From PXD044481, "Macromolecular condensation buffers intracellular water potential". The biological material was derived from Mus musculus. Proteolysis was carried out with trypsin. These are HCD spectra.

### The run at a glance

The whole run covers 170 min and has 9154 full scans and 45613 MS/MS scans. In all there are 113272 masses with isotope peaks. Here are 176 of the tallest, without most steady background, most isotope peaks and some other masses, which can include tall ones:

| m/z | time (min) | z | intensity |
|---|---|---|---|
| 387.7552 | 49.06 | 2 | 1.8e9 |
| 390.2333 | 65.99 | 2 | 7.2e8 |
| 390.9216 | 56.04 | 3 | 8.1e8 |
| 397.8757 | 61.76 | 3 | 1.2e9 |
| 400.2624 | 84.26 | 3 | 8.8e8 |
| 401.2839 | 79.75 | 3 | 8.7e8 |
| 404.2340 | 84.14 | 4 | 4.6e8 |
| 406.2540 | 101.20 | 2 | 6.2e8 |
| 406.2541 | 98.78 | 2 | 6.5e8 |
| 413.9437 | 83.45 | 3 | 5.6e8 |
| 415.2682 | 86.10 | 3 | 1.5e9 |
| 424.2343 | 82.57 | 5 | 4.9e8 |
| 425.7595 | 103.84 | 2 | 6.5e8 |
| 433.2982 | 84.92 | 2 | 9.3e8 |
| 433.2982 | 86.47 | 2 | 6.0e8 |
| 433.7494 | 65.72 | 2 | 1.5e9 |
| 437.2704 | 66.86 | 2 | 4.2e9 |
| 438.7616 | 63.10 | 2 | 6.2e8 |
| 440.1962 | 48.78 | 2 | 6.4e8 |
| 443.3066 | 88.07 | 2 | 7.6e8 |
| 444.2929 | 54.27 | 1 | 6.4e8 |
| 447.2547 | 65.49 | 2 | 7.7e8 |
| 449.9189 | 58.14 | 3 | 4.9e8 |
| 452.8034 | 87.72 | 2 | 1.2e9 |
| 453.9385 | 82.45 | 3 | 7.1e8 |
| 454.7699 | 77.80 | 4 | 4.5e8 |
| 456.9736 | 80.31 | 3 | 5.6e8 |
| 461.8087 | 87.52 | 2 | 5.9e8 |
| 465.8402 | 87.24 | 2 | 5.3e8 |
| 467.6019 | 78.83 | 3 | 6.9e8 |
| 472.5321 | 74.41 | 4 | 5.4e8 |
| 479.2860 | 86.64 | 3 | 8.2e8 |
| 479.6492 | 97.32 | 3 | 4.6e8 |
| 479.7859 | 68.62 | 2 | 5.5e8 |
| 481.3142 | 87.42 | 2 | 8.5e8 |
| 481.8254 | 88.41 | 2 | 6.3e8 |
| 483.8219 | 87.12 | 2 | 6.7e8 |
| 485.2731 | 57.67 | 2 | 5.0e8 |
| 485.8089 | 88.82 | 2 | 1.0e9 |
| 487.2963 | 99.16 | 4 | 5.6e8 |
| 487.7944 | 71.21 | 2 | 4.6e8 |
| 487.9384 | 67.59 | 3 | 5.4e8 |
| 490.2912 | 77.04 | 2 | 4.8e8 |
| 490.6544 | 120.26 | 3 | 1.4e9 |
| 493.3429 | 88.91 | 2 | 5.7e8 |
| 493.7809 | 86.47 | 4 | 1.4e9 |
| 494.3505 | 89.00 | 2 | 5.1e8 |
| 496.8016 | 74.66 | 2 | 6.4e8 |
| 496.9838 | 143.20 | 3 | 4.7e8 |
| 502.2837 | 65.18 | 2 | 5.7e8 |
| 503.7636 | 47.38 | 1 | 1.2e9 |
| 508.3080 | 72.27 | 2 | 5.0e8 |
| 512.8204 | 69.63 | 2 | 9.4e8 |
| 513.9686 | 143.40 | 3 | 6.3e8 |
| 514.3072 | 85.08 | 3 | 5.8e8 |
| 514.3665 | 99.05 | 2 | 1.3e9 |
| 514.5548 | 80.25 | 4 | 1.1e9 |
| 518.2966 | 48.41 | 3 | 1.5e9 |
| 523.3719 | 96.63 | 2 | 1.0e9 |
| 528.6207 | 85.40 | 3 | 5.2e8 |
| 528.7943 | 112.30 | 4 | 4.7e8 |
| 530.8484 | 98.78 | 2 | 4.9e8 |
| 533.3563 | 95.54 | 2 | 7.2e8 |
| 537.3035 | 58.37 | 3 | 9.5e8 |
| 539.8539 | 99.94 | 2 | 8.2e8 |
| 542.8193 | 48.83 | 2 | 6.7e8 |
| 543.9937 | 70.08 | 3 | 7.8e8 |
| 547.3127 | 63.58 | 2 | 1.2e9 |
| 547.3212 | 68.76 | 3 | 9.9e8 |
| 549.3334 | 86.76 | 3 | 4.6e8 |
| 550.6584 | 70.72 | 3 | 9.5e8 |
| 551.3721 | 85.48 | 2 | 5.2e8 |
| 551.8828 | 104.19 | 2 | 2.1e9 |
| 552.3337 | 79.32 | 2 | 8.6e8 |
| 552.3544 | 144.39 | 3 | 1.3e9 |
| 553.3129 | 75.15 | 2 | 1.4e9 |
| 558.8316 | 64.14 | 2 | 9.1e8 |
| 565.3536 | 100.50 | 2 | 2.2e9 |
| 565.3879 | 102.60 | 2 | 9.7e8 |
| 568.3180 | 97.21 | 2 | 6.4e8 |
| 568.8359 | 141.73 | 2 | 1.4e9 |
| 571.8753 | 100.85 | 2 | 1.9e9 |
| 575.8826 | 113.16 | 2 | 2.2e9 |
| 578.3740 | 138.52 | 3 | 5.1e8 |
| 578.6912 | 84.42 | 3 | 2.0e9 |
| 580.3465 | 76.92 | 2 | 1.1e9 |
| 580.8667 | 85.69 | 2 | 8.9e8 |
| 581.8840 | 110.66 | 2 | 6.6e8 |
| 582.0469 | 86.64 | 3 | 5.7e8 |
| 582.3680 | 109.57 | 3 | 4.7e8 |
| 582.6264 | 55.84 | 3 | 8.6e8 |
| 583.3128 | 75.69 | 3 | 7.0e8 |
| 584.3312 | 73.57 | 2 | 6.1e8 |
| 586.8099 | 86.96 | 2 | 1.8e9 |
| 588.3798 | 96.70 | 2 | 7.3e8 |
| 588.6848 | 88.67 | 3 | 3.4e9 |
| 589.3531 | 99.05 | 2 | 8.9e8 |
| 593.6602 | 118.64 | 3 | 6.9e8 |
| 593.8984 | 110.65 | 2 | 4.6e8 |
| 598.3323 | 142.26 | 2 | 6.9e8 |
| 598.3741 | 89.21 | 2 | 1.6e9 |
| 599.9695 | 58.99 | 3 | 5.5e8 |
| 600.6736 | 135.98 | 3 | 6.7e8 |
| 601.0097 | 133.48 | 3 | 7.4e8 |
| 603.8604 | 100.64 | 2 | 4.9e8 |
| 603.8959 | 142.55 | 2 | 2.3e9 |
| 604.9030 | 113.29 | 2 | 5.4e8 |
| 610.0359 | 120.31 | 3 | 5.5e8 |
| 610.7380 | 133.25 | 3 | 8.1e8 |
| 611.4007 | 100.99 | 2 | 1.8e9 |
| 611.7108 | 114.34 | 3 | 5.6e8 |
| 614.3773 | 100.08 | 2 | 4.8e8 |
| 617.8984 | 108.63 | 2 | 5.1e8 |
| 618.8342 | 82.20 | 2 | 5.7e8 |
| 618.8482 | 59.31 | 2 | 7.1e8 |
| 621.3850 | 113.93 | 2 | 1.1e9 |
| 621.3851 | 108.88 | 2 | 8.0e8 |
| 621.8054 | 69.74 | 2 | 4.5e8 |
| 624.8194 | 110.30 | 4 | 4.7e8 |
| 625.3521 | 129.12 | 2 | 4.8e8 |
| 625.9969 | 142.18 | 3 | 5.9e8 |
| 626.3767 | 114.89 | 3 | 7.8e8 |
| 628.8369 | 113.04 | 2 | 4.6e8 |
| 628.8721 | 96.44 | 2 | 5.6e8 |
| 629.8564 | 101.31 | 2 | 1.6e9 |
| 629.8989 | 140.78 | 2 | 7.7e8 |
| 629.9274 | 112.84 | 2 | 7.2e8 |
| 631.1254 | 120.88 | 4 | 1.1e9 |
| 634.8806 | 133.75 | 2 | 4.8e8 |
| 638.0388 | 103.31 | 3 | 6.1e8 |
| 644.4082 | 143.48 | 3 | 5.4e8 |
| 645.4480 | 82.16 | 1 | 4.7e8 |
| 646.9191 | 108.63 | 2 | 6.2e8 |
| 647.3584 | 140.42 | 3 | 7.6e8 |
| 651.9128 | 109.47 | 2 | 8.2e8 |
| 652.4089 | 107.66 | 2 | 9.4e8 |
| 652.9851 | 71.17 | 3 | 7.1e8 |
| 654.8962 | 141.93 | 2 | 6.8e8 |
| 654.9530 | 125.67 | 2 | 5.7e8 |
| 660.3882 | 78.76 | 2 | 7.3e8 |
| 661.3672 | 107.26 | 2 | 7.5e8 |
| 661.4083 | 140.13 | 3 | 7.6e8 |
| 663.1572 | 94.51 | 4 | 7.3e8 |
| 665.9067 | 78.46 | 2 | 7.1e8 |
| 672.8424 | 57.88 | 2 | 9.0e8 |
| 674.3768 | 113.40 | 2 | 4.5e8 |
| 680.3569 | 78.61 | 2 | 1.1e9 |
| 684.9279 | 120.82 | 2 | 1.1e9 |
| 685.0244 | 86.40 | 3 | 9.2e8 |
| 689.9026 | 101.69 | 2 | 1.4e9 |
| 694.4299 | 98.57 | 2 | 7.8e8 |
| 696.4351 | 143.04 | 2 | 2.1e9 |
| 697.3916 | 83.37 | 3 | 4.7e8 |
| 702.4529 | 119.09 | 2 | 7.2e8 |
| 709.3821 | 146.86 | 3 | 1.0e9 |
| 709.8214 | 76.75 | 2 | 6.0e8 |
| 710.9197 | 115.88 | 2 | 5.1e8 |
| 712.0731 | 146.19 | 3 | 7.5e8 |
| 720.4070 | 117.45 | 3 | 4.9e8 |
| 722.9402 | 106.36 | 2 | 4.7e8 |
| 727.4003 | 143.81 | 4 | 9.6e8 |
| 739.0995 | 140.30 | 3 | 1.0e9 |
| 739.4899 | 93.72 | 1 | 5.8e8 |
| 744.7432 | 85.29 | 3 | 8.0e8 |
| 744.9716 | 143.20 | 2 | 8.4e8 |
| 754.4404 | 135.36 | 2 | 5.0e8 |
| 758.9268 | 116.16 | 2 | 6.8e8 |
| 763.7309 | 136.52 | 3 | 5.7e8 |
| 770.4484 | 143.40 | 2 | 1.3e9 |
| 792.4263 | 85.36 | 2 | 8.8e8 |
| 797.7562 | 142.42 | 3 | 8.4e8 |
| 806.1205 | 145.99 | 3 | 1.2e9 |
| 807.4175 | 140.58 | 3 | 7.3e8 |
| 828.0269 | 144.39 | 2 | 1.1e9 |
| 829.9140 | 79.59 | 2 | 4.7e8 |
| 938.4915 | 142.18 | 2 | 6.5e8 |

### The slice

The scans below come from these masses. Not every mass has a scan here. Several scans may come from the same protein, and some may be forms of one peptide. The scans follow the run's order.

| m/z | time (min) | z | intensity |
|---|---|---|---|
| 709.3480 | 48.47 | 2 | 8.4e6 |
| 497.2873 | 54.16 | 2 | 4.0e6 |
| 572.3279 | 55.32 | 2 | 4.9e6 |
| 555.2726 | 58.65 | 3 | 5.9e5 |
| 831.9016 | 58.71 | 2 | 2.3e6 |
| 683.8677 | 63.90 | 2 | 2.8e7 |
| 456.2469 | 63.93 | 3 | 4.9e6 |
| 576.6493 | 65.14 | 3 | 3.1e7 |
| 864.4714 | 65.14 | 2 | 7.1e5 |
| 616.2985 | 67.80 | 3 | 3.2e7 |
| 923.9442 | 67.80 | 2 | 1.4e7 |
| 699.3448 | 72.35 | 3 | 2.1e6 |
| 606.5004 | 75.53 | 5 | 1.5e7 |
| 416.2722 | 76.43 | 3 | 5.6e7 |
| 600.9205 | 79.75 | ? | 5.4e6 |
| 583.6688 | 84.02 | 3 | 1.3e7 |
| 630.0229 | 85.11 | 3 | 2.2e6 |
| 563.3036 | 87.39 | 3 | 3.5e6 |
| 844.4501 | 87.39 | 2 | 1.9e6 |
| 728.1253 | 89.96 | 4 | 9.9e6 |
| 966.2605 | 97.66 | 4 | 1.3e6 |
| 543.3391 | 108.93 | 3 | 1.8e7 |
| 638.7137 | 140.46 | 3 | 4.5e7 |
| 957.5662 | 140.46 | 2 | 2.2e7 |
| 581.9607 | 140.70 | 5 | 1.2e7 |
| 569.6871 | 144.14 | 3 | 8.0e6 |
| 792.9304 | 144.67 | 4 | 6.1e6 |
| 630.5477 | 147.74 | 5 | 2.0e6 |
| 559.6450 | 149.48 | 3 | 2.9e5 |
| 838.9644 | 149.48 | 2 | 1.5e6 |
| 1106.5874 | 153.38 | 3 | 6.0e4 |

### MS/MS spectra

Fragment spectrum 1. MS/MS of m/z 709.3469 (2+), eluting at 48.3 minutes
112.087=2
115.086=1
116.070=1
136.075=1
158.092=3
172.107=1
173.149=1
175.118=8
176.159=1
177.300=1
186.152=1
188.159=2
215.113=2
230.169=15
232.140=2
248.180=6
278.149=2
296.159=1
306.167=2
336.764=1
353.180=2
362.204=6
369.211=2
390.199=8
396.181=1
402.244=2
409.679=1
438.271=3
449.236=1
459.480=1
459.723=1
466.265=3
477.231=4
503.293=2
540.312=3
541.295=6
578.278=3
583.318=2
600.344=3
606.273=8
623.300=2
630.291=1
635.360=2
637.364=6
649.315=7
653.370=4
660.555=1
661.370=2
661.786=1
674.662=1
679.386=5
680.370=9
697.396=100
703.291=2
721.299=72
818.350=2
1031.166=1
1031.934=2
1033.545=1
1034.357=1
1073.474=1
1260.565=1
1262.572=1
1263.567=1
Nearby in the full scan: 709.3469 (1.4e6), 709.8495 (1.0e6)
Putative IDs: {"[TMT6plex]-C[Carbamidomethyl]SEDPPTGIGR": "secure, 99%"}
Annotated peaks: 112.087 Imm-R-NH3, 158.092 y1-NH3, 175.118 y1, 215.113 y2-NH3, 230.169 intact tag, 232.140 y2, 278.149 int PPT-H2O, 296.159 int PPT, 353.180 int PPTG, 362.204 a1, 369.211 int PTGI, 390.199 b1, 402.244 y4, 449.236 a2, 466.265 int PPTGI, 477.231 b2, 503.293 y5, 578.278 a3, 583.318 y6-NH3, 600.344 y6, 606.273 b3, 679.386 y7-H2O, 680.370 y7-NH3, 697.396 y7, 703.291 b4-H2O, 721.299 b4, 818.350 b5, 1073.474 b8

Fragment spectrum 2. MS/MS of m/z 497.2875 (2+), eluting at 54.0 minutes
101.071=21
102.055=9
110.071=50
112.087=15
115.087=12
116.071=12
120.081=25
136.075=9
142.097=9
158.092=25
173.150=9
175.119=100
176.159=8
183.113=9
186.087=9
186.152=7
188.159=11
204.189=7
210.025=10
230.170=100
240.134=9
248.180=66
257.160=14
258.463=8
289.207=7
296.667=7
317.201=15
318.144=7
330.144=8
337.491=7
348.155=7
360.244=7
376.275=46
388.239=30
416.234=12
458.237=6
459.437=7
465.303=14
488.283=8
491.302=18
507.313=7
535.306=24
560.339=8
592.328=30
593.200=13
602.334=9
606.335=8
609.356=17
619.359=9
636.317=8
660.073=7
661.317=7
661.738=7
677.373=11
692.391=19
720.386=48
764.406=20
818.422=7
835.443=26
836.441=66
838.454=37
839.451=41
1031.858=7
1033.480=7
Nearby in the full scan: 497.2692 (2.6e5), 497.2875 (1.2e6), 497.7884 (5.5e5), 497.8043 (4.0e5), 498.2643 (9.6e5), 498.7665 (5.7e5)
Putative IDs: {"[TMT6plex]-SAFGQVR": "secure, 99%"}
Annotated peaks: 101.071 Imm-Q, 112.087 Imm-R-NH3, 120.081 Imm-F, 158.092 y1-NH3, 175.119 y1, 230.170 intact tag, 257.160 y2-NH3, 289.207 a1, 317.201 b1, 360.244 a2, 388.239 b2, 488.283 prec-H2O²⁺, 507.313 a3, 535.306 b3, 592.328 b4, 606.335 y5, 677.373 y6, 692.391 a5, 720.386 b5

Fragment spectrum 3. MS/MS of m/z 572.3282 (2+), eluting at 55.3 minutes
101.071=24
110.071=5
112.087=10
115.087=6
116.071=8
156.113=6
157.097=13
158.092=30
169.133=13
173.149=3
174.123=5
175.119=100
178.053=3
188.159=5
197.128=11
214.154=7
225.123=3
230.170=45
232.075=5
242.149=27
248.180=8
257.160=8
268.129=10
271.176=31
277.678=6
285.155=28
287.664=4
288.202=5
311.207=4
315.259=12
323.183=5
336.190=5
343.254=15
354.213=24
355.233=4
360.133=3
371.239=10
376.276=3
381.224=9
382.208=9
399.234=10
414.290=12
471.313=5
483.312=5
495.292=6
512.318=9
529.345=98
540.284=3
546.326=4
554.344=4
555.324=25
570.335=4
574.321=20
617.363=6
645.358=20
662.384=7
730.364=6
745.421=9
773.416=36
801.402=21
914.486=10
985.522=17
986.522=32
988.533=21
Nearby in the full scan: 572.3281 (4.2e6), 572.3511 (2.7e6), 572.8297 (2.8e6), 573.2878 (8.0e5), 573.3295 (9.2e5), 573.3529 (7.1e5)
Putative IDs: {"[TMT6plex]-LAC[Carbamidomethyl]AQPVR": "secure, 99%"}
Annotated peaks: 101.071 Imm-Q, 112.087 Imm-R-NH3, 158.092 y1-NH3, 175.119 y1, 230.170 intact tag, 257.160 y2-NH3, 315.259 a1, 343.254 b1, 354.213 y3-NH3, 360.133 int C[Carbamidomethyl]AQ, 371.239 y3, 414.290 b2, 546.326 a3, 570.335 y5, 574.321 b3, 617.363 a4, 645.358 b4, 730.364 y6, 745.421 a5, 773.416 b5, 801.402 y7

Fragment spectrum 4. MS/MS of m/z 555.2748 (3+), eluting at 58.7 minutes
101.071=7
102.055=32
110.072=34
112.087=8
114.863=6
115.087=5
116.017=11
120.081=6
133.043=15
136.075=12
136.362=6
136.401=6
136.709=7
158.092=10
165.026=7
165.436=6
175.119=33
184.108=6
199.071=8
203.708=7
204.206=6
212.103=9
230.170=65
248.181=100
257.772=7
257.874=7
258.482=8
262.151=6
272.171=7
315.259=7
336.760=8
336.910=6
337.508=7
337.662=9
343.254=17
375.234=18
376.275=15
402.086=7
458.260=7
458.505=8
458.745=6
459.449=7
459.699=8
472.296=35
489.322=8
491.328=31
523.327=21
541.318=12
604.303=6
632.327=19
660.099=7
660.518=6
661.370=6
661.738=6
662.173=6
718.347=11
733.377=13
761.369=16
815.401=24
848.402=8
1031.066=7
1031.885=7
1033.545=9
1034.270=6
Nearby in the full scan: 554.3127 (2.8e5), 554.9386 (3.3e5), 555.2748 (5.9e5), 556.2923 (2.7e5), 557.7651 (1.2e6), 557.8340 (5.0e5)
Putative IDs: {"[TMT6plex]-IEC[Carbamidomethyl]ESPNNDLSR at M+1": "probable, 90%"}
Annotated peaks: 102.055 Imm-E, 112.087 Imm-R-NH3, 133.043 Imm-C(cam), 158.092 y1-NH3, 175.119 y1, 230.170 intact tag, 262.151 y2, 315.259 a1, 343.254 b1, 375.234 y3, 472.296 b2, 604.303 y5, 632.327 b3, 718.347 y6, 733.377 a4, 761.369 b4, 815.401 y7, 848.402 b5

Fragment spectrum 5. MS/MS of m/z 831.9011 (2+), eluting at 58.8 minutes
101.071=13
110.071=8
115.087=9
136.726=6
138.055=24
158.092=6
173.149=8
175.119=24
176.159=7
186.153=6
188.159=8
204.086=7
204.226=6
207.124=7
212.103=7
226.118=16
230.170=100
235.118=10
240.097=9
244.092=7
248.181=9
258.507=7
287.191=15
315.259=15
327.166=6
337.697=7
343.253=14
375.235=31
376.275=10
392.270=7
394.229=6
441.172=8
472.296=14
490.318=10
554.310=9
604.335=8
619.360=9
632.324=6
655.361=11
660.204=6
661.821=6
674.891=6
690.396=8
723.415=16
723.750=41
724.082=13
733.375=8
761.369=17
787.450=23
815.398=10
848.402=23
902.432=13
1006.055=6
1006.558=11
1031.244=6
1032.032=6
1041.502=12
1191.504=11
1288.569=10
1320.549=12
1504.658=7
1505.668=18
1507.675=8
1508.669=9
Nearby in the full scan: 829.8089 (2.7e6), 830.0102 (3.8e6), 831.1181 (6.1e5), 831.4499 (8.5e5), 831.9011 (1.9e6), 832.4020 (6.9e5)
Putative IDs: {"[TMT6plex]-IEC[Carbamidomethyl]ESPNNDLSR": "secure, 99%"}
Annotated peaks: 158.092 y1-NH3, 175.119 y1, 230.170 intact tag, 315.259 a1, 343.253 b1, 375.235 y3, 441.172 int PNND, 472.296 b2, 604.335 a3, 632.324 b3, 733.375 a4, 761.369 b4, 815.398 y7, 848.402 b5, 902.432 y8, 1191.504 y10, 1288.569 b9, 1320.549 y11

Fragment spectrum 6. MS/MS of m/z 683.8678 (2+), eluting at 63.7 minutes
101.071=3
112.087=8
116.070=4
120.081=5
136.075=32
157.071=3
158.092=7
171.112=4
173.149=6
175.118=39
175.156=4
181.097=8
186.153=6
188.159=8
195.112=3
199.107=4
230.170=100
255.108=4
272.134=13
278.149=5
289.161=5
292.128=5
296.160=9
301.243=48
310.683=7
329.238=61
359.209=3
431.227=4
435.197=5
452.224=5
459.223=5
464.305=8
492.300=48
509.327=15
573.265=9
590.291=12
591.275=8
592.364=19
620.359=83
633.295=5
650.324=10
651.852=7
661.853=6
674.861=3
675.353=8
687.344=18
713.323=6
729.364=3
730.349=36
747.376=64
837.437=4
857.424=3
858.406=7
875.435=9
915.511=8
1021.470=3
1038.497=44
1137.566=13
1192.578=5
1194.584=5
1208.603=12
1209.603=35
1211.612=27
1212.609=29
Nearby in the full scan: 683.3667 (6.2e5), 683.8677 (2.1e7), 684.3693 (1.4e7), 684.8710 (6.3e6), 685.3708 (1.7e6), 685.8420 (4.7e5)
Putative IDs: {"[TMT6plex]-VYQPPTYNR": "secure, 99%"}
Annotated peaks: 101.071 Imm-Q, 112.087 Imm-R-NH3, 136.075 Imm-Y, 158.092 y1-NH3, 171.112 int PT-CO, 175.118 y1, 181.097 int PT-H2O, 195.112 int PP, 199.107 int PT, 230.170 intact tag, 272.134 y2-NH3, 278.149 int PPT-H2O, 289.161 y2, 292.128 int YQ, 296.160 int PPT, 301.243 a1, 329.238 b1, 435.197 y3-NH3, 452.224 y3, 459.223 int PPTY, 464.305 a2, 492.300 b2, 573.265 int PPTYN, 592.364 a3, 620.359 b3, 633.295 y5-NH3, 650.324 y5, 674.861 prec-H2O²⁺, 675.353 prec-NH3²⁺, 729.364 y6-H2O, 730.349 y6-NH3, 747.376 y6, 857.424 y7-H2O, 858.406 y7-NH3, 875.435 y7, 915.511 b6, 1021.470 y8-NH3, 1038.497 y8

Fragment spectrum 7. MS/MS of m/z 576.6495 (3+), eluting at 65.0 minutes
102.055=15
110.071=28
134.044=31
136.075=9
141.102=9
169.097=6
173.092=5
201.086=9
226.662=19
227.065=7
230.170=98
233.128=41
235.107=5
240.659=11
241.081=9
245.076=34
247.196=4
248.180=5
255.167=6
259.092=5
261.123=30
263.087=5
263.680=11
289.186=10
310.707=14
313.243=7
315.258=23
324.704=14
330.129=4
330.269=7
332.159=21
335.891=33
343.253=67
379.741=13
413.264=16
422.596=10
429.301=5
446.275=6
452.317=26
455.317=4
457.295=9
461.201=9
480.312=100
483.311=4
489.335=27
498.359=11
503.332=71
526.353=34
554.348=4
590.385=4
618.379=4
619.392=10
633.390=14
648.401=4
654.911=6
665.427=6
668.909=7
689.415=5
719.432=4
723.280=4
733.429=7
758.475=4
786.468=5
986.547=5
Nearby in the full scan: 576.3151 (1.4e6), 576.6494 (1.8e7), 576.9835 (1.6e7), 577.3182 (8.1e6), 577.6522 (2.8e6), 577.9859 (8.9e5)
Putative IDs: {"[TMT6plex]-LHPAK[TMT6plex]PYAEED": "secure, 99%"}
Annotated peaks: 102.055 Imm-E, 110.071 Imm-H, 134.044 y1, 136.075 Imm-Y, 141.102 int PA-CO, 169.097 int PA, 173.092 int AE-CO, 201.086 int AE, 230.170 intact tag, 233.128 int PY-CO, 235.107 int YA, 240.659 b2²⁺, 241.081 int EE-H2O, 245.076 y2-H2O, 259.092 int EE, 261.123 int PY, 263.087 y2, 289.186 b3²⁺, 315.258 a1, 324.704 b4²⁺, 330.129 int AEE, 332.159 int PYA, 343.253 b1, 429.301 int AK[TMT6plex], 452.317 a2, 455.317 int K[TMT6plex]P, 461.201 int PYAE, 480.312 b2, 503.332 b5²⁺, 526.353 int PAK[TMT6plex], 618.379 int K[TMT6plex]PY, 633.390 b7²⁺, 648.401 b4, 668.909 b8²⁺, 689.415 int AK[TMT6plex]PY, 723.280 y6, 733.429 b9²⁺, 786.468 int PAK[TMT6plex]PY

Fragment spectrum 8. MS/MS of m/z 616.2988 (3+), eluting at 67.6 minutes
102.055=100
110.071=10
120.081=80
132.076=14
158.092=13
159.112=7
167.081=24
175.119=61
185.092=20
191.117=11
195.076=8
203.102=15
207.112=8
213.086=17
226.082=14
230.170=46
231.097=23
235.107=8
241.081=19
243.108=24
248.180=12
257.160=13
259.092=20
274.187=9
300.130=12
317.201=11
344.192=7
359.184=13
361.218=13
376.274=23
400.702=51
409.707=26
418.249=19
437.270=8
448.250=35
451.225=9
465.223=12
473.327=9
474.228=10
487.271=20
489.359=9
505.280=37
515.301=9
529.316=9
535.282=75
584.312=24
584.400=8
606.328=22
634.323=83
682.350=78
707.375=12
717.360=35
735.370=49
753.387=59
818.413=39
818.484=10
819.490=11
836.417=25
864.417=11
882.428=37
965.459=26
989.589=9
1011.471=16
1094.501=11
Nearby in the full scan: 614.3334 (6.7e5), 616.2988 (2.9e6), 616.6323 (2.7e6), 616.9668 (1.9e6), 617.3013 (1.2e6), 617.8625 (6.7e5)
Putative IDs: {"[TMT6plex]-STSETTEEAFSSSVR": "secure, 99%"}
Annotated peaks: 102.055 Imm-E, 120.081 Imm-F, 158.092 y1-NH3, 175.119 y1, 185.092 int TT-H2O, 203.102 int TT, 207.112 int FS-CO, 213.086 int ET-H2O, 230.170 intact tag, 231.097 int ET, 235.107 int FS, 241.081 int EE-H2O, 257.160 y2-NH3, 259.092 int EE, 274.187 y2, 317.201 b1, 344.192 y3-NH3, 361.218 y3, 418.249 b2, 448.250 y4, 487.271 b3-H2O, 505.280 b3, 535.282 y5, 606.328 a4, 634.323 b4, 682.350 y6, 707.375 a5, 717.360 b5-H2O, 735.370 b5, 753.387 y7, 818.413 b6-H2O, 836.417 b6, 864.417 y8-H2O, 882.428 y8, 965.459 b7, 1011.471 y9, 1094.501 b8

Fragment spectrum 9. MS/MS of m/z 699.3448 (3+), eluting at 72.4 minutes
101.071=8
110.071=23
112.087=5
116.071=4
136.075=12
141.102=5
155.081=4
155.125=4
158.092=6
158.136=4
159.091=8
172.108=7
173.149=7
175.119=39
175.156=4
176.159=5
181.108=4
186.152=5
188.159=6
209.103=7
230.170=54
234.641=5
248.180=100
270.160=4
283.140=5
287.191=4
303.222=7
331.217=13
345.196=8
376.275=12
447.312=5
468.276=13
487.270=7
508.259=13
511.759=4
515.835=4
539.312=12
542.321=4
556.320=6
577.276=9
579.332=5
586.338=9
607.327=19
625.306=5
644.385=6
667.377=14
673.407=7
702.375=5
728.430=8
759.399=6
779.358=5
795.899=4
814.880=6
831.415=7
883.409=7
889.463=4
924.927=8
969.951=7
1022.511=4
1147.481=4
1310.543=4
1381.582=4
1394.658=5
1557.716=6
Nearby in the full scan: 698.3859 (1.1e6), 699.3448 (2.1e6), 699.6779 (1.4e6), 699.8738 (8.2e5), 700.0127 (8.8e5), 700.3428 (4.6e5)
Putative IDs: {"[TMT6plex]-THAYGWESEAAMERAR at M+2": "uncertain, 50%"}
Annotated peaks: 110.071 Imm-H, 112.087 Imm-R-NH3, 136.075 Imm-Y, 158.092 y1-NH3, 159.091 Imm-W, 175.119 y1, 230.170 intact tag, 234.641 b2²⁺, 270.160 b3²⁺, 303.222 a1, 331.217 b1, 468.276 b2, 539.312 b3, 702.375 b4, 759.399 b5, 924.927 b14²⁺

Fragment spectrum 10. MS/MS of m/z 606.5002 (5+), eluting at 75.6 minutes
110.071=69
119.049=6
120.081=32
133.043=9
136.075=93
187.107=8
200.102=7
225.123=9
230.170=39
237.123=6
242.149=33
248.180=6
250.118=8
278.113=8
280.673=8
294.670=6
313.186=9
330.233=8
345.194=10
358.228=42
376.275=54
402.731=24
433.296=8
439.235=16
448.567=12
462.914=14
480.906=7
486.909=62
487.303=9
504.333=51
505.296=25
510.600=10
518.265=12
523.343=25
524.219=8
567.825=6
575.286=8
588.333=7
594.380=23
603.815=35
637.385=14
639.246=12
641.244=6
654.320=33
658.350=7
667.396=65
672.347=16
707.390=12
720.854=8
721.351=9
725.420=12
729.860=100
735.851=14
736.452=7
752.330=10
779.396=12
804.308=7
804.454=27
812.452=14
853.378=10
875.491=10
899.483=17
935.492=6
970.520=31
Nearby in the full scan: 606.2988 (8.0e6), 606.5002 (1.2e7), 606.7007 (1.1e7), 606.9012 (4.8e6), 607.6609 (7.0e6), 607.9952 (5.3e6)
Putative IDs: {"[TMT6plex]-QFTTLDRDHDVYTGNC[Carbamidomethyl]AHYQK[TMT6plex] at M+1": "secure, 99%"}
Annotated peaks: 110.071 Imm-H, 120.081 Imm-F, 133.043 Imm-C(cam), 136.075 Imm-Y, 230.170 intact tag, 330.233 a1, 358.228 b1, 376.275 y1, 402.731 y4²⁺, 448.567 b9³⁺, 486.909 b10³⁺, 487.303 y2-NH3, 504.333 y2, 505.296 b2, 518.265 y6²⁺, 524.219 int DRDH, 575.286 y7²⁺, 588.333 b3-H2O, 603.815 b8²⁺, 654.320 y9²⁺, 667.396 y3, 672.347 b9²⁺, 707.390 b4, 720.854 b10-H2O²⁺, 721.351 b10-NH3²⁺, 729.860 b10²⁺, 735.851 y10²⁺, 779.396 b11²⁺, 804.454 y4, 875.491 y5

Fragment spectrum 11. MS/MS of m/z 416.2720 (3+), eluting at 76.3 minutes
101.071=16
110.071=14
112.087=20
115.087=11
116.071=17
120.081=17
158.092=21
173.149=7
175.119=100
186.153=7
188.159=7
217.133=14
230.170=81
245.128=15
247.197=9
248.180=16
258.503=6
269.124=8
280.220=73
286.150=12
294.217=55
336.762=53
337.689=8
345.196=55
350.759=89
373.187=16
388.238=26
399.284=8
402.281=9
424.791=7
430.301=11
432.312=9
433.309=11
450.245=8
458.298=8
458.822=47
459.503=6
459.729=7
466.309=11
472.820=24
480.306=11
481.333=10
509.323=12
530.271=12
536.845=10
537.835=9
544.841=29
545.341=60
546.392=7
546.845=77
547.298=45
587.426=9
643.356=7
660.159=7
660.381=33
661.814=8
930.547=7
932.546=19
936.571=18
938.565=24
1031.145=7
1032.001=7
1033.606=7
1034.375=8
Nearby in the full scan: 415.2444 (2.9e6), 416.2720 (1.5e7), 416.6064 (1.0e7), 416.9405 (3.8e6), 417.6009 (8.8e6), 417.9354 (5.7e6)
Putative IDs: unassigned

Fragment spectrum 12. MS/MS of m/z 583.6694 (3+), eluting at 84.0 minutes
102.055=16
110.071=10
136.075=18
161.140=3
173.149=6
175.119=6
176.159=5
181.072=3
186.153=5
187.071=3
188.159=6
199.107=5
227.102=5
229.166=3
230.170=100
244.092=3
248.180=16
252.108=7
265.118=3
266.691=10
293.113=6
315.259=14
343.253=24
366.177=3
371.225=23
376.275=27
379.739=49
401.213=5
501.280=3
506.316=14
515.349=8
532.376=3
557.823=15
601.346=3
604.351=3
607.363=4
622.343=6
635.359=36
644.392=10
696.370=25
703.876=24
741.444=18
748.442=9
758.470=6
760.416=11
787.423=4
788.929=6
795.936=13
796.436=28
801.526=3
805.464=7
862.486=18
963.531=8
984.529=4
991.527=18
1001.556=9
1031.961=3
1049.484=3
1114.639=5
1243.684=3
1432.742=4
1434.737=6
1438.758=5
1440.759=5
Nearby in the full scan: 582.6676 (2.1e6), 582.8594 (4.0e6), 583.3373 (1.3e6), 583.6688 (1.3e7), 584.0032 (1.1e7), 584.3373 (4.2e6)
Putative IDs: {"[TMT6plex]-LYELGGEPERK[TMT6plex]": "secure, 99%"}
Annotated peaks: 102.055 Imm-E, 136.075 Imm-Y, 187.071 int GE, 199.107 int EP-CO, 227.102 int EP, 230.170 intact tag, 244.092 int GGE, 265.118 int YE-CO, 266.691 y2²⁺, 293.113 int YE, 315.259 a1, 343.253 b1, 371.225 y4-NH3²⁺, 376.275 y1, 379.739 y4²⁺, 501.280 y7²⁺, 506.316 b2, 515.349 y2-NH3, 532.376 y2, 557.823 y8²⁺, 607.363 a3, 622.343 y9²⁺, 635.359 b3, 644.392 y3-NH3, 703.876 y10²⁺, 741.444 y4-NH3, 748.442 b4, 758.470 y4, 805.464 b5, 862.486 b6, 963.531 a7, 984.529 y7-NH3, 991.527 b7, 1001.556 y7, 1114.639 y8, 1243.684 y9

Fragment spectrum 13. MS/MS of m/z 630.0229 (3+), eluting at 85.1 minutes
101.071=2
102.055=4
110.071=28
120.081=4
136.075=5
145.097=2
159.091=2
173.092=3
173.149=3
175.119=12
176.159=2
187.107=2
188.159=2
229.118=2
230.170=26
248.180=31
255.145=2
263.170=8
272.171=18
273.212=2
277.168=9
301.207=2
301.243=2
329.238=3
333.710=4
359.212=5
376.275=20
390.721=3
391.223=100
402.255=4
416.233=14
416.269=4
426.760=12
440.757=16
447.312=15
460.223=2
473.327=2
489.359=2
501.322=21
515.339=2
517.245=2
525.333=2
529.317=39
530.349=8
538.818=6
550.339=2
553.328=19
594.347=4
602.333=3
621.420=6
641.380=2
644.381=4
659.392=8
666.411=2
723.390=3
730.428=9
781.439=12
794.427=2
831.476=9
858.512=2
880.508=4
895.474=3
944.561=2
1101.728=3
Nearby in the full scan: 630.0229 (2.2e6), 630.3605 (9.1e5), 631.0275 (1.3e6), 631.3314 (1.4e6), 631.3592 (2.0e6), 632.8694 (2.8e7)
Putative IDs: {"[TMT6plex]-VSHIDVITAEM[Oxidation]AK[TMT6plex]": "secure, 99%"}
Annotated peaks: 102.055 Imm-E, 110.071 Imm-H, 145.097 int TA-CO, 173.092 int TA, 229.118 int ID, 230.170 intact tag, 277.168 b3²⁺, 301.243 a1, 329.238 b1, 333.710 b4²⁺, 376.275 y1, 391.223 b5²⁺, 416.269 b2, 440.757 b6²⁺, 447.312 y2, 525.333 a3, 530.349 y3-CH4SO, 538.818 b8-H2O²⁺, 553.328 b3, 594.347 y3, 659.392 y4-CH4SO, 666.411 b4, 723.390 y4, 730.428 y5-CH4SO, 781.439 b5, 794.427 y5, 831.476 y6-CH4SO, 880.508 b6, 895.474 y6, 944.561 y7-CH4SO

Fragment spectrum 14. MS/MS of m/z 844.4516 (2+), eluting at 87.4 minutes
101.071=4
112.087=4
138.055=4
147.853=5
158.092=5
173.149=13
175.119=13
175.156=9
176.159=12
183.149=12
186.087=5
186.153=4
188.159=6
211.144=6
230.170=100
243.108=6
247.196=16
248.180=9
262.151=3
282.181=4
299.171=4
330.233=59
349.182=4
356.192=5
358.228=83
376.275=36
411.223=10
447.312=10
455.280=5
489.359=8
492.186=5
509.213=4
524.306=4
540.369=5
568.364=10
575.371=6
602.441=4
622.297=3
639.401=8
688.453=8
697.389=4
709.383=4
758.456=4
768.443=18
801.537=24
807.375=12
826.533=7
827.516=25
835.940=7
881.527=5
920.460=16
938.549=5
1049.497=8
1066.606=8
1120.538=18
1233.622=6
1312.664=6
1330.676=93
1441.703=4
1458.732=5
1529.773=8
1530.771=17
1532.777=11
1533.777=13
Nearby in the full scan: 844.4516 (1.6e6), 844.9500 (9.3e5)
Putative IDs: {"[TMT6plex]-QPIAEIGQIC[Carbamidomethyl]SSR": "secure, 99%"}
Annotated peaks: 101.071 Imm-Q, 112.087 Imm-R-NH3, 158.092 y1-NH3, 175.119 y1, 183.149 int PI-CO, 186.087 int GQ, 211.144 int PI, 230.170 intact tag, 262.151 y2, 282.181 int PIA, 299.171 int IGQ, 330.233 a1, 349.182 y3, 358.228 b1, 411.223 int PIAE, 455.280 b2, 492.186 y4-NH3, 509.213 y4, 524.306 int PIAEI, 540.369 a3, 568.364 b3, 622.297 y5, 639.401 b4, 768.443 b5, 807.375 y7, 835.940 prec-NH3²⁺, 881.527 b6, 920.460 y8, 938.549 b7, 1049.497 y9, 1066.606 b8, 1120.538 y10, 1233.622 y11, 1312.664 y12-H2O, 1330.676 y12

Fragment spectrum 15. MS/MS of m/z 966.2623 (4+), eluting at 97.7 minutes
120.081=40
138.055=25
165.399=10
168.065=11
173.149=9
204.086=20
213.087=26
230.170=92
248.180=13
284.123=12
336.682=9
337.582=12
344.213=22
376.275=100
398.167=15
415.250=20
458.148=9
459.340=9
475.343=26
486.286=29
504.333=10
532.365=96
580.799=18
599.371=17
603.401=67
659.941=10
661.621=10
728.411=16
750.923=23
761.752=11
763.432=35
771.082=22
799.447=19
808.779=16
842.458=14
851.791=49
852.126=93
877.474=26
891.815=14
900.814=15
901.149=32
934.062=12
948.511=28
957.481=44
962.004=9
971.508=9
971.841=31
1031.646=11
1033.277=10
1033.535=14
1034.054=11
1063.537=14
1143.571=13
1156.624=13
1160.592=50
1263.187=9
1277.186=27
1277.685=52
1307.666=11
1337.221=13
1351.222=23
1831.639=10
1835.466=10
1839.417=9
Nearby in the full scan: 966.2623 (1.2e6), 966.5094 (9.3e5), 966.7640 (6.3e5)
Putative IDs: {"[TMT6plex]-NAAIENDSVK[TMT6plex]PTRPSSNAIEFPDANC[Carbamidomethyl]AGVK[TMT6plex] at M+2": "favoured, 65%", "[TMT6plex]-NAAIENDSVK[TMT6plex]PTRPSSN[Deamidated]AIEFPDANC[Carbamidomethyl]AGVK[TMT6plex] at M+1": "outside chance, 35%"}
Annotated peaks under the best match: 120.081 Imm-F, 213.087 int PD, 230.170 intact tag, 284.123 int PDA, 344.213 b1, 376.275 y1, 398.167 int PDAN, 415.250 b2, 475.343 y2, 486.286 b3, 532.365 y3, 580.799 y9²⁺, 599.371 b4, 603.401 y4, 728.411 b5, 750.923 b10²⁺, 763.432 y5, 771.082 b18³⁺, 799.447 b11²⁺, 808.779 b19³⁺, 842.458 b6, 851.791 b20³⁺, 852.126 b20³⁺ iso1, 877.474 y6, 900.814 b21³⁺, 901.149 b21³⁺ iso1, 948.511 y7, 957.481 b7, 971.508 b23³⁺, 971.841 b23³⁺ iso1, 1063.537 y8, 1160.592 y9, 1277.186 b20²⁺, 1277.685 b20²⁺ iso1, 1307.666 y10

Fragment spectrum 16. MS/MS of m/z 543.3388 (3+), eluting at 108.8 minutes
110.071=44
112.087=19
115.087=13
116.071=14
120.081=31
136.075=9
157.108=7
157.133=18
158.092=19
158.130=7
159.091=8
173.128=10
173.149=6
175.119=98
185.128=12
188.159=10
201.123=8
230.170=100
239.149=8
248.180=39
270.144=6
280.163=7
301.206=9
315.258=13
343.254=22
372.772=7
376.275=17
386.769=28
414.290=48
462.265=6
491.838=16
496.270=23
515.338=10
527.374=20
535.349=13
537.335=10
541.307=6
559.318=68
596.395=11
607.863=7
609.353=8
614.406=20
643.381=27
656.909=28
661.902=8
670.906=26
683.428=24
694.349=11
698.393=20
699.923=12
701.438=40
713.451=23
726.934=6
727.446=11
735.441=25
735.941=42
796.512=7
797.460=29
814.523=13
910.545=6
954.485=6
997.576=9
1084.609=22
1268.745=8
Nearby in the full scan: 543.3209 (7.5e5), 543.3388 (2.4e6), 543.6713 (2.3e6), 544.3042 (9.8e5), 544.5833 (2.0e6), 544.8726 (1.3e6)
Putative IDs: {"[TMT6plex]-LAISSIVRPSSIR": "secure, 99%"}
Annotated peaks: 112.087 Imm-R-NH3, 157.108 y1-H2O, 157.133 int AI-CO, 158.092 y1-NH3, 173.128 int IS-CO, 175.119 y1, 185.128 int AI, 201.123 int IS, 230.170 intact tag, 280.163 y5²⁺, 315.258 a1, 343.254 b1, 414.290 b2, 462.265 y4, 527.374 b3, 535.349 b8²⁺, 537.335 prec-H2O³⁺, 541.307 y5-H2O, 559.318 y5, 596.395 b4-H2O, 607.863 y11²⁺, 614.406 b4, 643.381 y12²⁺, 661.902 b11-H2O²⁺, 670.906 b11²⁺, 683.428 b5-H2O, 698.393 y6-NH3, 701.438 b5, 727.446 b12²⁺, 796.512 b6-H2O, 797.460 y7-NH3, 814.523 b6, 910.545 y8-NH3, 997.576 y9-NH3, 1084.609 y10-NH3

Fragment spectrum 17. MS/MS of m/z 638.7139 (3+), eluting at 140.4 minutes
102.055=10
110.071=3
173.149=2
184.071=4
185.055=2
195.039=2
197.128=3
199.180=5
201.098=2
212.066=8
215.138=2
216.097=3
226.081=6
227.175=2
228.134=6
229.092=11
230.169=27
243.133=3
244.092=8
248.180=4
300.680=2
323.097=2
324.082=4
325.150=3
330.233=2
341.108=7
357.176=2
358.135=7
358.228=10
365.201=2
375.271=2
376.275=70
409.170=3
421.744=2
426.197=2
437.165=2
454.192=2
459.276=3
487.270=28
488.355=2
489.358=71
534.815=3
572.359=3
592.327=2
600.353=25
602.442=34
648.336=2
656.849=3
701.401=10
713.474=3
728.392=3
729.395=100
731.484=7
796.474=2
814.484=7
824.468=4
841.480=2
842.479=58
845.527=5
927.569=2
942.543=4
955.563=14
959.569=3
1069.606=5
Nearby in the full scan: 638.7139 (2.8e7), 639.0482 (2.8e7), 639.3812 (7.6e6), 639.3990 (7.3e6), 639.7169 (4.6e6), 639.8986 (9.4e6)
Putative IDs: {"[TMT6plex]-QELELLNNELLK[TMT6plex]": "secure, 99%"}
Annotated peaks: 102.055 Imm-E, 199.180 int LL-CO, 201.098 int NN-CO, 215.138 int EL-CO, 216.097 int NE-CO, 226.081 int NE-H2O, 227.175 int LL, 228.134 int LN, 229.092 int NN, 230.169 intact tag, 243.133 int EL, 244.092 int NE, 330.233 a1, 357.176 int NEL, 358.135 int NNE, 358.228 b1, 376.275 y1, 459.276 a2, 487.270 b2, 489.358 y2, 572.359 a3, 600.353 b3, 602.442 y3, 701.401 a4, 713.474 y4-H2O, 729.395 b4, 731.484 y4, 814.484 a5, 824.468 b5-H2O, 842.479 b5, 845.527 y5, 927.569 a6, 942.543 y6-NH3, 955.563 b6, 959.569 y6, 1069.606 b7

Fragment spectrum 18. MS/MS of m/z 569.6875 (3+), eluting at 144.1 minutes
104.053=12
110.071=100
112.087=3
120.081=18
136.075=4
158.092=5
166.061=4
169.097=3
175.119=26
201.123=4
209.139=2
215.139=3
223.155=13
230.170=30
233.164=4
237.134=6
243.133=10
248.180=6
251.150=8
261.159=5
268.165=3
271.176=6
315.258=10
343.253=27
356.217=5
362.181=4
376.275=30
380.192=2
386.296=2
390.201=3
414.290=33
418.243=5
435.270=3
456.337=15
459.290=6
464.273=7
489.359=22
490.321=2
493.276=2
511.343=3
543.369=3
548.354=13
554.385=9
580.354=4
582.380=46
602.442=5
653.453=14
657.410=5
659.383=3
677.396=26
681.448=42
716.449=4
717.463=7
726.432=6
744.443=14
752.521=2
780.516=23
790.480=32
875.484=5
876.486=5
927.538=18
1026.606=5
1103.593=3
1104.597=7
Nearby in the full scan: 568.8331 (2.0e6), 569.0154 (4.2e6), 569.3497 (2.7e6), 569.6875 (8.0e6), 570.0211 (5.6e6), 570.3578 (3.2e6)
Putative IDs: {"[TMT6plex]-IAPAVVHIELFLR": "secure, 99%"}
Annotated peaks: 110.071 Imm-H, 112.087 Imm-R-NH3, 120.081 Imm-F, 158.092 y1-NH3, 169.097 int AP, 175.119 y1, 209.139 int VH-CO, 215.139 int IE-CO, 223.155 int HI-CO, 230.170 intact tag, 233.164 int LF-CO, 237.134 int VH, 243.133 int IE, 251.150 int HI, 261.159 int LF, 268.165 int PAV, 271.176 y2-NH3, 315.258 a1, 343.253 b1, 356.217 int IEL, 362.181 int HIE-H2O, 380.192 int HIE, 386.296 a2, 390.201 int ELF, 414.290 b2, 418.243 y3-NH3, 435.270 y3, 459.290 b7²⁺, 464.273 y7²⁺, 493.276 int HIEL, 511.343 b3, 548.354 y4, 554.385 a4, 580.354 b9²⁺, 582.380 b4, 653.453 a5, 659.383 y5-H2O, 677.396 y5, 681.448 b5, 752.521 a6, 780.516 b6, 790.480 y6, 927.538 y7, 1026.606 y8

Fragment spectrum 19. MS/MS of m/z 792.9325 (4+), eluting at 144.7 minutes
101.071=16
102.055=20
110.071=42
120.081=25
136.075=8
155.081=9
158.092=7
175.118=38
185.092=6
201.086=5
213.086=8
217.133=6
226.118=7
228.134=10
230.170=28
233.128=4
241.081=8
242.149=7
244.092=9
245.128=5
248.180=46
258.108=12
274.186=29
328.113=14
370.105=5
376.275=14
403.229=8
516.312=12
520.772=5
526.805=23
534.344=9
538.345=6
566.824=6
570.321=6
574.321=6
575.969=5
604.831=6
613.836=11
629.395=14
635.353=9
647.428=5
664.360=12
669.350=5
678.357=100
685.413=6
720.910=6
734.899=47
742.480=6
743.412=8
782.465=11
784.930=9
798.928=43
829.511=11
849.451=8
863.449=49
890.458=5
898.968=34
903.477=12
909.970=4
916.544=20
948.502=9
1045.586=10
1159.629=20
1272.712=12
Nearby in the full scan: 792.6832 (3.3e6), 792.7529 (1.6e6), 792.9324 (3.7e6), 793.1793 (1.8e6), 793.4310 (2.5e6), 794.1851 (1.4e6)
Putative IDs: {"[TMT6plex]-VNGRPLADSSELQEAVLNESSLLLEVR at M+1": "secure, 99%"}
Annotated peaks: 101.071 Imm-Q, 102.055 Imm-E, 158.092 y1-NH3, 175.118 y1, 201.086 int EA, 228.134 int LN, 230.170 intact tag, 242.149 int LQ, 244.092 int NE, 258.108 int QE, 274.186 y2, 403.229 y3, 516.312 y4, 526.805 b8²⁺, 570.321 b9²⁺, 604.831 b10-H2O²⁺, 613.836 b10²⁺, 629.395 y5, 669.350 b11-H2O²⁺, 678.357 b11²⁺, 734.899 b12²⁺, 742.480 y6, 798.928 b13²⁺, 829.511 y7, 863.449 b14²⁺, 890.458 b15-NH3²⁺, 898.968 b15²⁺, 916.544 y8, 948.502 b16²⁺, 1045.586 y9, 1159.629 y10, 1272.712 y11

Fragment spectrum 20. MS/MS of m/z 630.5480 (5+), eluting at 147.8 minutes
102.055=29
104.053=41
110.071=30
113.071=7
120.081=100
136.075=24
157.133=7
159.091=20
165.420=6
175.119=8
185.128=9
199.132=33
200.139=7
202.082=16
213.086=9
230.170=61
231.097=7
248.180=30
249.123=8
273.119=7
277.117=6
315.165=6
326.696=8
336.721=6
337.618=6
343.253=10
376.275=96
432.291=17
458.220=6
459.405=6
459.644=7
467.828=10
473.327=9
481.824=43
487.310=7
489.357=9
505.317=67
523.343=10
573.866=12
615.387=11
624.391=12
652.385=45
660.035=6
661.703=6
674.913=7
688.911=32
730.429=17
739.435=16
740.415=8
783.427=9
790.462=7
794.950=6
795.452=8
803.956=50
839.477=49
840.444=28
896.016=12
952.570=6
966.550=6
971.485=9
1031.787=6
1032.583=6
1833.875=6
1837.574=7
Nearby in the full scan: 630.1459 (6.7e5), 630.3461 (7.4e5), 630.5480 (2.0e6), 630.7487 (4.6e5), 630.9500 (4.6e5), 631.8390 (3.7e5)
Putative IDs: {"[TMT6plex]-IYK[TMT6plex]VPSTETEALASNLMGMFEK[TMT6plex] at M+2": "secure, 98%"}
Annotated peaks: 102.055 Imm-E, 104.053 Imm-M, 120.081 Imm-F, 136.075 Imm-Y, 157.133 int AL-CO, 185.128 int AL, 202.082 int SN, 213.086 int TE-H2O, 230.170 intact tag, 231.097 int TE, 249.123 int FE-CO, 273.119 int ASN, 277.117 int FE, 315.165 int SNL, 326.696 y3²⁺, 343.253 b1, 376.275 y1, 432.291 b3²⁺, 481.824 b4²⁺, 487.310 y2-H2O, 505.317 y2, 573.866 b6²⁺, 615.387 b7-H2O²⁺, 624.391 b7²⁺, 652.385 y3, 688.911 b8²⁺, 730.429 b9-H2O²⁺, 739.435 b9²⁺, 783.427 y4, 794.950 b10-H2O²⁺, 795.452 b10-H2O²⁺ iso1, 803.956 b10²⁺, 839.477 b11²⁺, 840.444 y5, 896.016 b12²⁺, 971.485 y6

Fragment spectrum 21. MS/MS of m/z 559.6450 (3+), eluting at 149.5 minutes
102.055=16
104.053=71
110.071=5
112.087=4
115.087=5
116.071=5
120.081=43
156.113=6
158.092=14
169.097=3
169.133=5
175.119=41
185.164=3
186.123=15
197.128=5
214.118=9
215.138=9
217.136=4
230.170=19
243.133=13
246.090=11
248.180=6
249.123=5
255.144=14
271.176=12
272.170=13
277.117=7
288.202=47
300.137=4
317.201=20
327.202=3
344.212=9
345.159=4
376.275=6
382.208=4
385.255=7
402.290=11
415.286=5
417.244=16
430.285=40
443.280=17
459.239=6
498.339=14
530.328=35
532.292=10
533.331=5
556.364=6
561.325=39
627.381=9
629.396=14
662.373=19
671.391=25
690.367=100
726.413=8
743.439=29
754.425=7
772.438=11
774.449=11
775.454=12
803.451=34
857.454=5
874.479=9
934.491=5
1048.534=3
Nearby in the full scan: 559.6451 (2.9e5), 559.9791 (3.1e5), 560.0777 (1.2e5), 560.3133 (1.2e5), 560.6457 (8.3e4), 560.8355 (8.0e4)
Putative IDs: {"[TMT6plex]-SIMELMNVLELR": "secure, 99%"}
Annotated peaks: 102.055 Imm-E, 104.053 Imm-M, 112.087 Imm-R-NH3, 158.092 y1-NH3, 175.119 y1, 186.123 int NV-CO, 214.118 int NV, 215.138 int EL-CO, 230.170 intact tag, 243.133 int EL, 246.090 int MN, 271.176 y2-NH3, 288.202 y2, 317.201 b1, 327.202 int NVL, 345.159 int MNV, 402.290 a2, 417.244 y3, 430.285 b2, 530.328 y4, 533.331 a3, 561.325 b3, 629.396 y5, 662.373 a4, 690.367 b4, 726.413 y6-NH3, 743.439 y6, 775.454 a5, 803.451 b5, 857.454 y7-NH3, 874.479 y7, 934.491 b6, 1048.534 b7

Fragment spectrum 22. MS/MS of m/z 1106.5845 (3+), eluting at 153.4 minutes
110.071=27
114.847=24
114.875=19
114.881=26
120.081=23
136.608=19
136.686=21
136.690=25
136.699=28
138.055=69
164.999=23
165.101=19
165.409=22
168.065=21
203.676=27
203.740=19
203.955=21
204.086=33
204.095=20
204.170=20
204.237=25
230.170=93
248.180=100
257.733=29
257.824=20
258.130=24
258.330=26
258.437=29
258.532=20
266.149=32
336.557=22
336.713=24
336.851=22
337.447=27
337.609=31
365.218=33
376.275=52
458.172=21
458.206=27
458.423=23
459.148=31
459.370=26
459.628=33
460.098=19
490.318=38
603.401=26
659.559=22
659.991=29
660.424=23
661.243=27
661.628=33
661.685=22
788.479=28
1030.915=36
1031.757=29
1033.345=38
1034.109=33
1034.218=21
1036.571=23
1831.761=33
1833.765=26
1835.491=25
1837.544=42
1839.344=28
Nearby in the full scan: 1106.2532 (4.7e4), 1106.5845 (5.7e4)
Putative IDs: not identified

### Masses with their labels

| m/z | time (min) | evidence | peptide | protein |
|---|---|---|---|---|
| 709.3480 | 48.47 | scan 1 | [TMT6plex]-C[Carbamidomethyl]SEDPPTGIGR | Luzp1 |
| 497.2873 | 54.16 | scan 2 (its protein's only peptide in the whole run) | [TMT6plex]-SAFGQVR | Slc25a19 (rests on one peptide) |
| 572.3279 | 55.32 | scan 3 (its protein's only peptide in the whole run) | [TMT6plex]-LAC[Carbamidomethyl]AQPVR | Chrd (rests on one peptide) |
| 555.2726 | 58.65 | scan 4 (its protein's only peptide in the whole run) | [TMT6plex]-IEC[Carbamidomethyl]ESPNNDLSR at M+1 | Atp10d (rests on one peptide) |
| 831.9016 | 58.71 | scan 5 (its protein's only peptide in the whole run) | [TMT6plex]-IEC[Carbamidomethyl]ESPNNDLSR | Atp10d (rests on one peptide) |
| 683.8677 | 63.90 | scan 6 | [TMT6plex]-VYQPPTYNR | Angptl2 |
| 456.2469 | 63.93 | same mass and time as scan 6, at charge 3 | [TMT6plex]-VYQPPTYNR | Angptl2 |
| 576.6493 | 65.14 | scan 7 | [TMT6plex]-LHPAK[TMT6plex]PYAEED | Luzp1 |
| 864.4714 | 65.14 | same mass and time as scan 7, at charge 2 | [TMT6plex]-LHPAK[TMT6plex]PYAEED | Luzp1 |
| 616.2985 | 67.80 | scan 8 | [TMT6plex]-STSETTEEAFSSSVR | Immt |
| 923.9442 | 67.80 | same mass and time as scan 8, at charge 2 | [TMT6plex]-STSETTEEAFSSSVR | Immt |
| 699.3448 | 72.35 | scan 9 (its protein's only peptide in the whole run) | [TMT6plex]-THAYGWESEAAMERAR at M+2 (uncertain) | Nfs1, if the peptide is right (rests on one peptide) |
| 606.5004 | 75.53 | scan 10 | [TMT6plex]-QFTTLDRDHDVYTGNC[Carbamidomethyl]AHYQK[TMT6plex] at M+1 | Angptl2 |
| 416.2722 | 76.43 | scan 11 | unknown | - |
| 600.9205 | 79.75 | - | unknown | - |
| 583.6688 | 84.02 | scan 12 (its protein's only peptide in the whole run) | [TMT6plex]-LYELGGEPERK[TMT6plex] | Arid1a (rests on one peptide) |
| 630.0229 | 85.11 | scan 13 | [TMT6plex]-VSHIDVITAEM[Oxidation]AK[TMT6plex] | Smc3 |
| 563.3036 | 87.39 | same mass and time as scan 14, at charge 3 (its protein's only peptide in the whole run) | [TMT6plex]-QPIAEIGQIC[Carbamidomethyl]SSR | Nfs1 (rests on one peptide) |
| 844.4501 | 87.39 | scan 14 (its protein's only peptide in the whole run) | [TMT6plex]-QPIAEIGQIC[Carbamidomethyl]SSR | Nfs1 (rests on one peptide) |
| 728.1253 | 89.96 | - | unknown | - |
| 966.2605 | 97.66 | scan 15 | [TMT6plex]-NAAIENDSVK[TMT6plex]PTRPSSNAIEFPDANC[Carbamidomethyl]AGVK[TMT6plex] at M+2 (uncertain) | Luzp1 |
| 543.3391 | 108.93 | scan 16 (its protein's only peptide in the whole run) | [TMT6plex]-LAISSIVRPSSIR | Tamm41 (rests on one peptide) |
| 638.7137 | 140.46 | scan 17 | [TMT6plex]-QELELLNNELLK[TMT6plex] | Angptl2 |
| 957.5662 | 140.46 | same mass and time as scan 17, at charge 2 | [TMT6plex]-QELELLNNELLK[TMT6plex] | Angptl2 |
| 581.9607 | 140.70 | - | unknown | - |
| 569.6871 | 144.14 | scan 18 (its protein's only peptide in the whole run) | [TMT6plex]-IAPAVVHIELFLR | Htra3 (rests on one peptide) |
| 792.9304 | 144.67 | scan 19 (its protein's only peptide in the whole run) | [TMT6plex]-VNGRPLADSSELQEAVLNESSLLLEVR at M+1 | Htra3 (rests on one peptide) |
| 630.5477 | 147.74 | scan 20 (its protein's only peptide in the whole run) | [TMT6plex]-IYK[TMT6plex]VPSTETEALASNLMGMFEK[TMT6plex] at M+2 | Gdi1 (rests on one peptide) |
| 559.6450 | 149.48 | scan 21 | [TMT6plex]-SIMELMNVLELR | Smc3 |
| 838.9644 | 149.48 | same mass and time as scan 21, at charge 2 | [TMT6plex]-SIMELMNVLELR | Smc3 |
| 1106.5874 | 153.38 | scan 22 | unknown | - |

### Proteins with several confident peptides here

- Scans 1, 7 and 15: 3 peptides of Leucine zipper protein 1 (Luzp1, Q8R4U7). These scans cover residues 711-740, 928-938 and 1058-1068 of its 1068 residues.
- Scans 6, 10 and 17: 3 peptides of Angiopoietin-related protein 2 (Angptl2, Q9R045). These scans cover residues 87-98, 224-232 and 415-435 of its 493 residues.
- Scans 13 and 21: 2 peptides of Structural maintenance of chromosomes protein 3 (Smc3, Q9CW03). These scans cover residues 1013-1024 and 1195-1207 of its 1217 residues.
- Scans 18 and 19: 2 peptides of Serine protease HTRA3 (Htra3, Q9D236). These scans cover residues 156-168 and 417-443 of its 459 residues.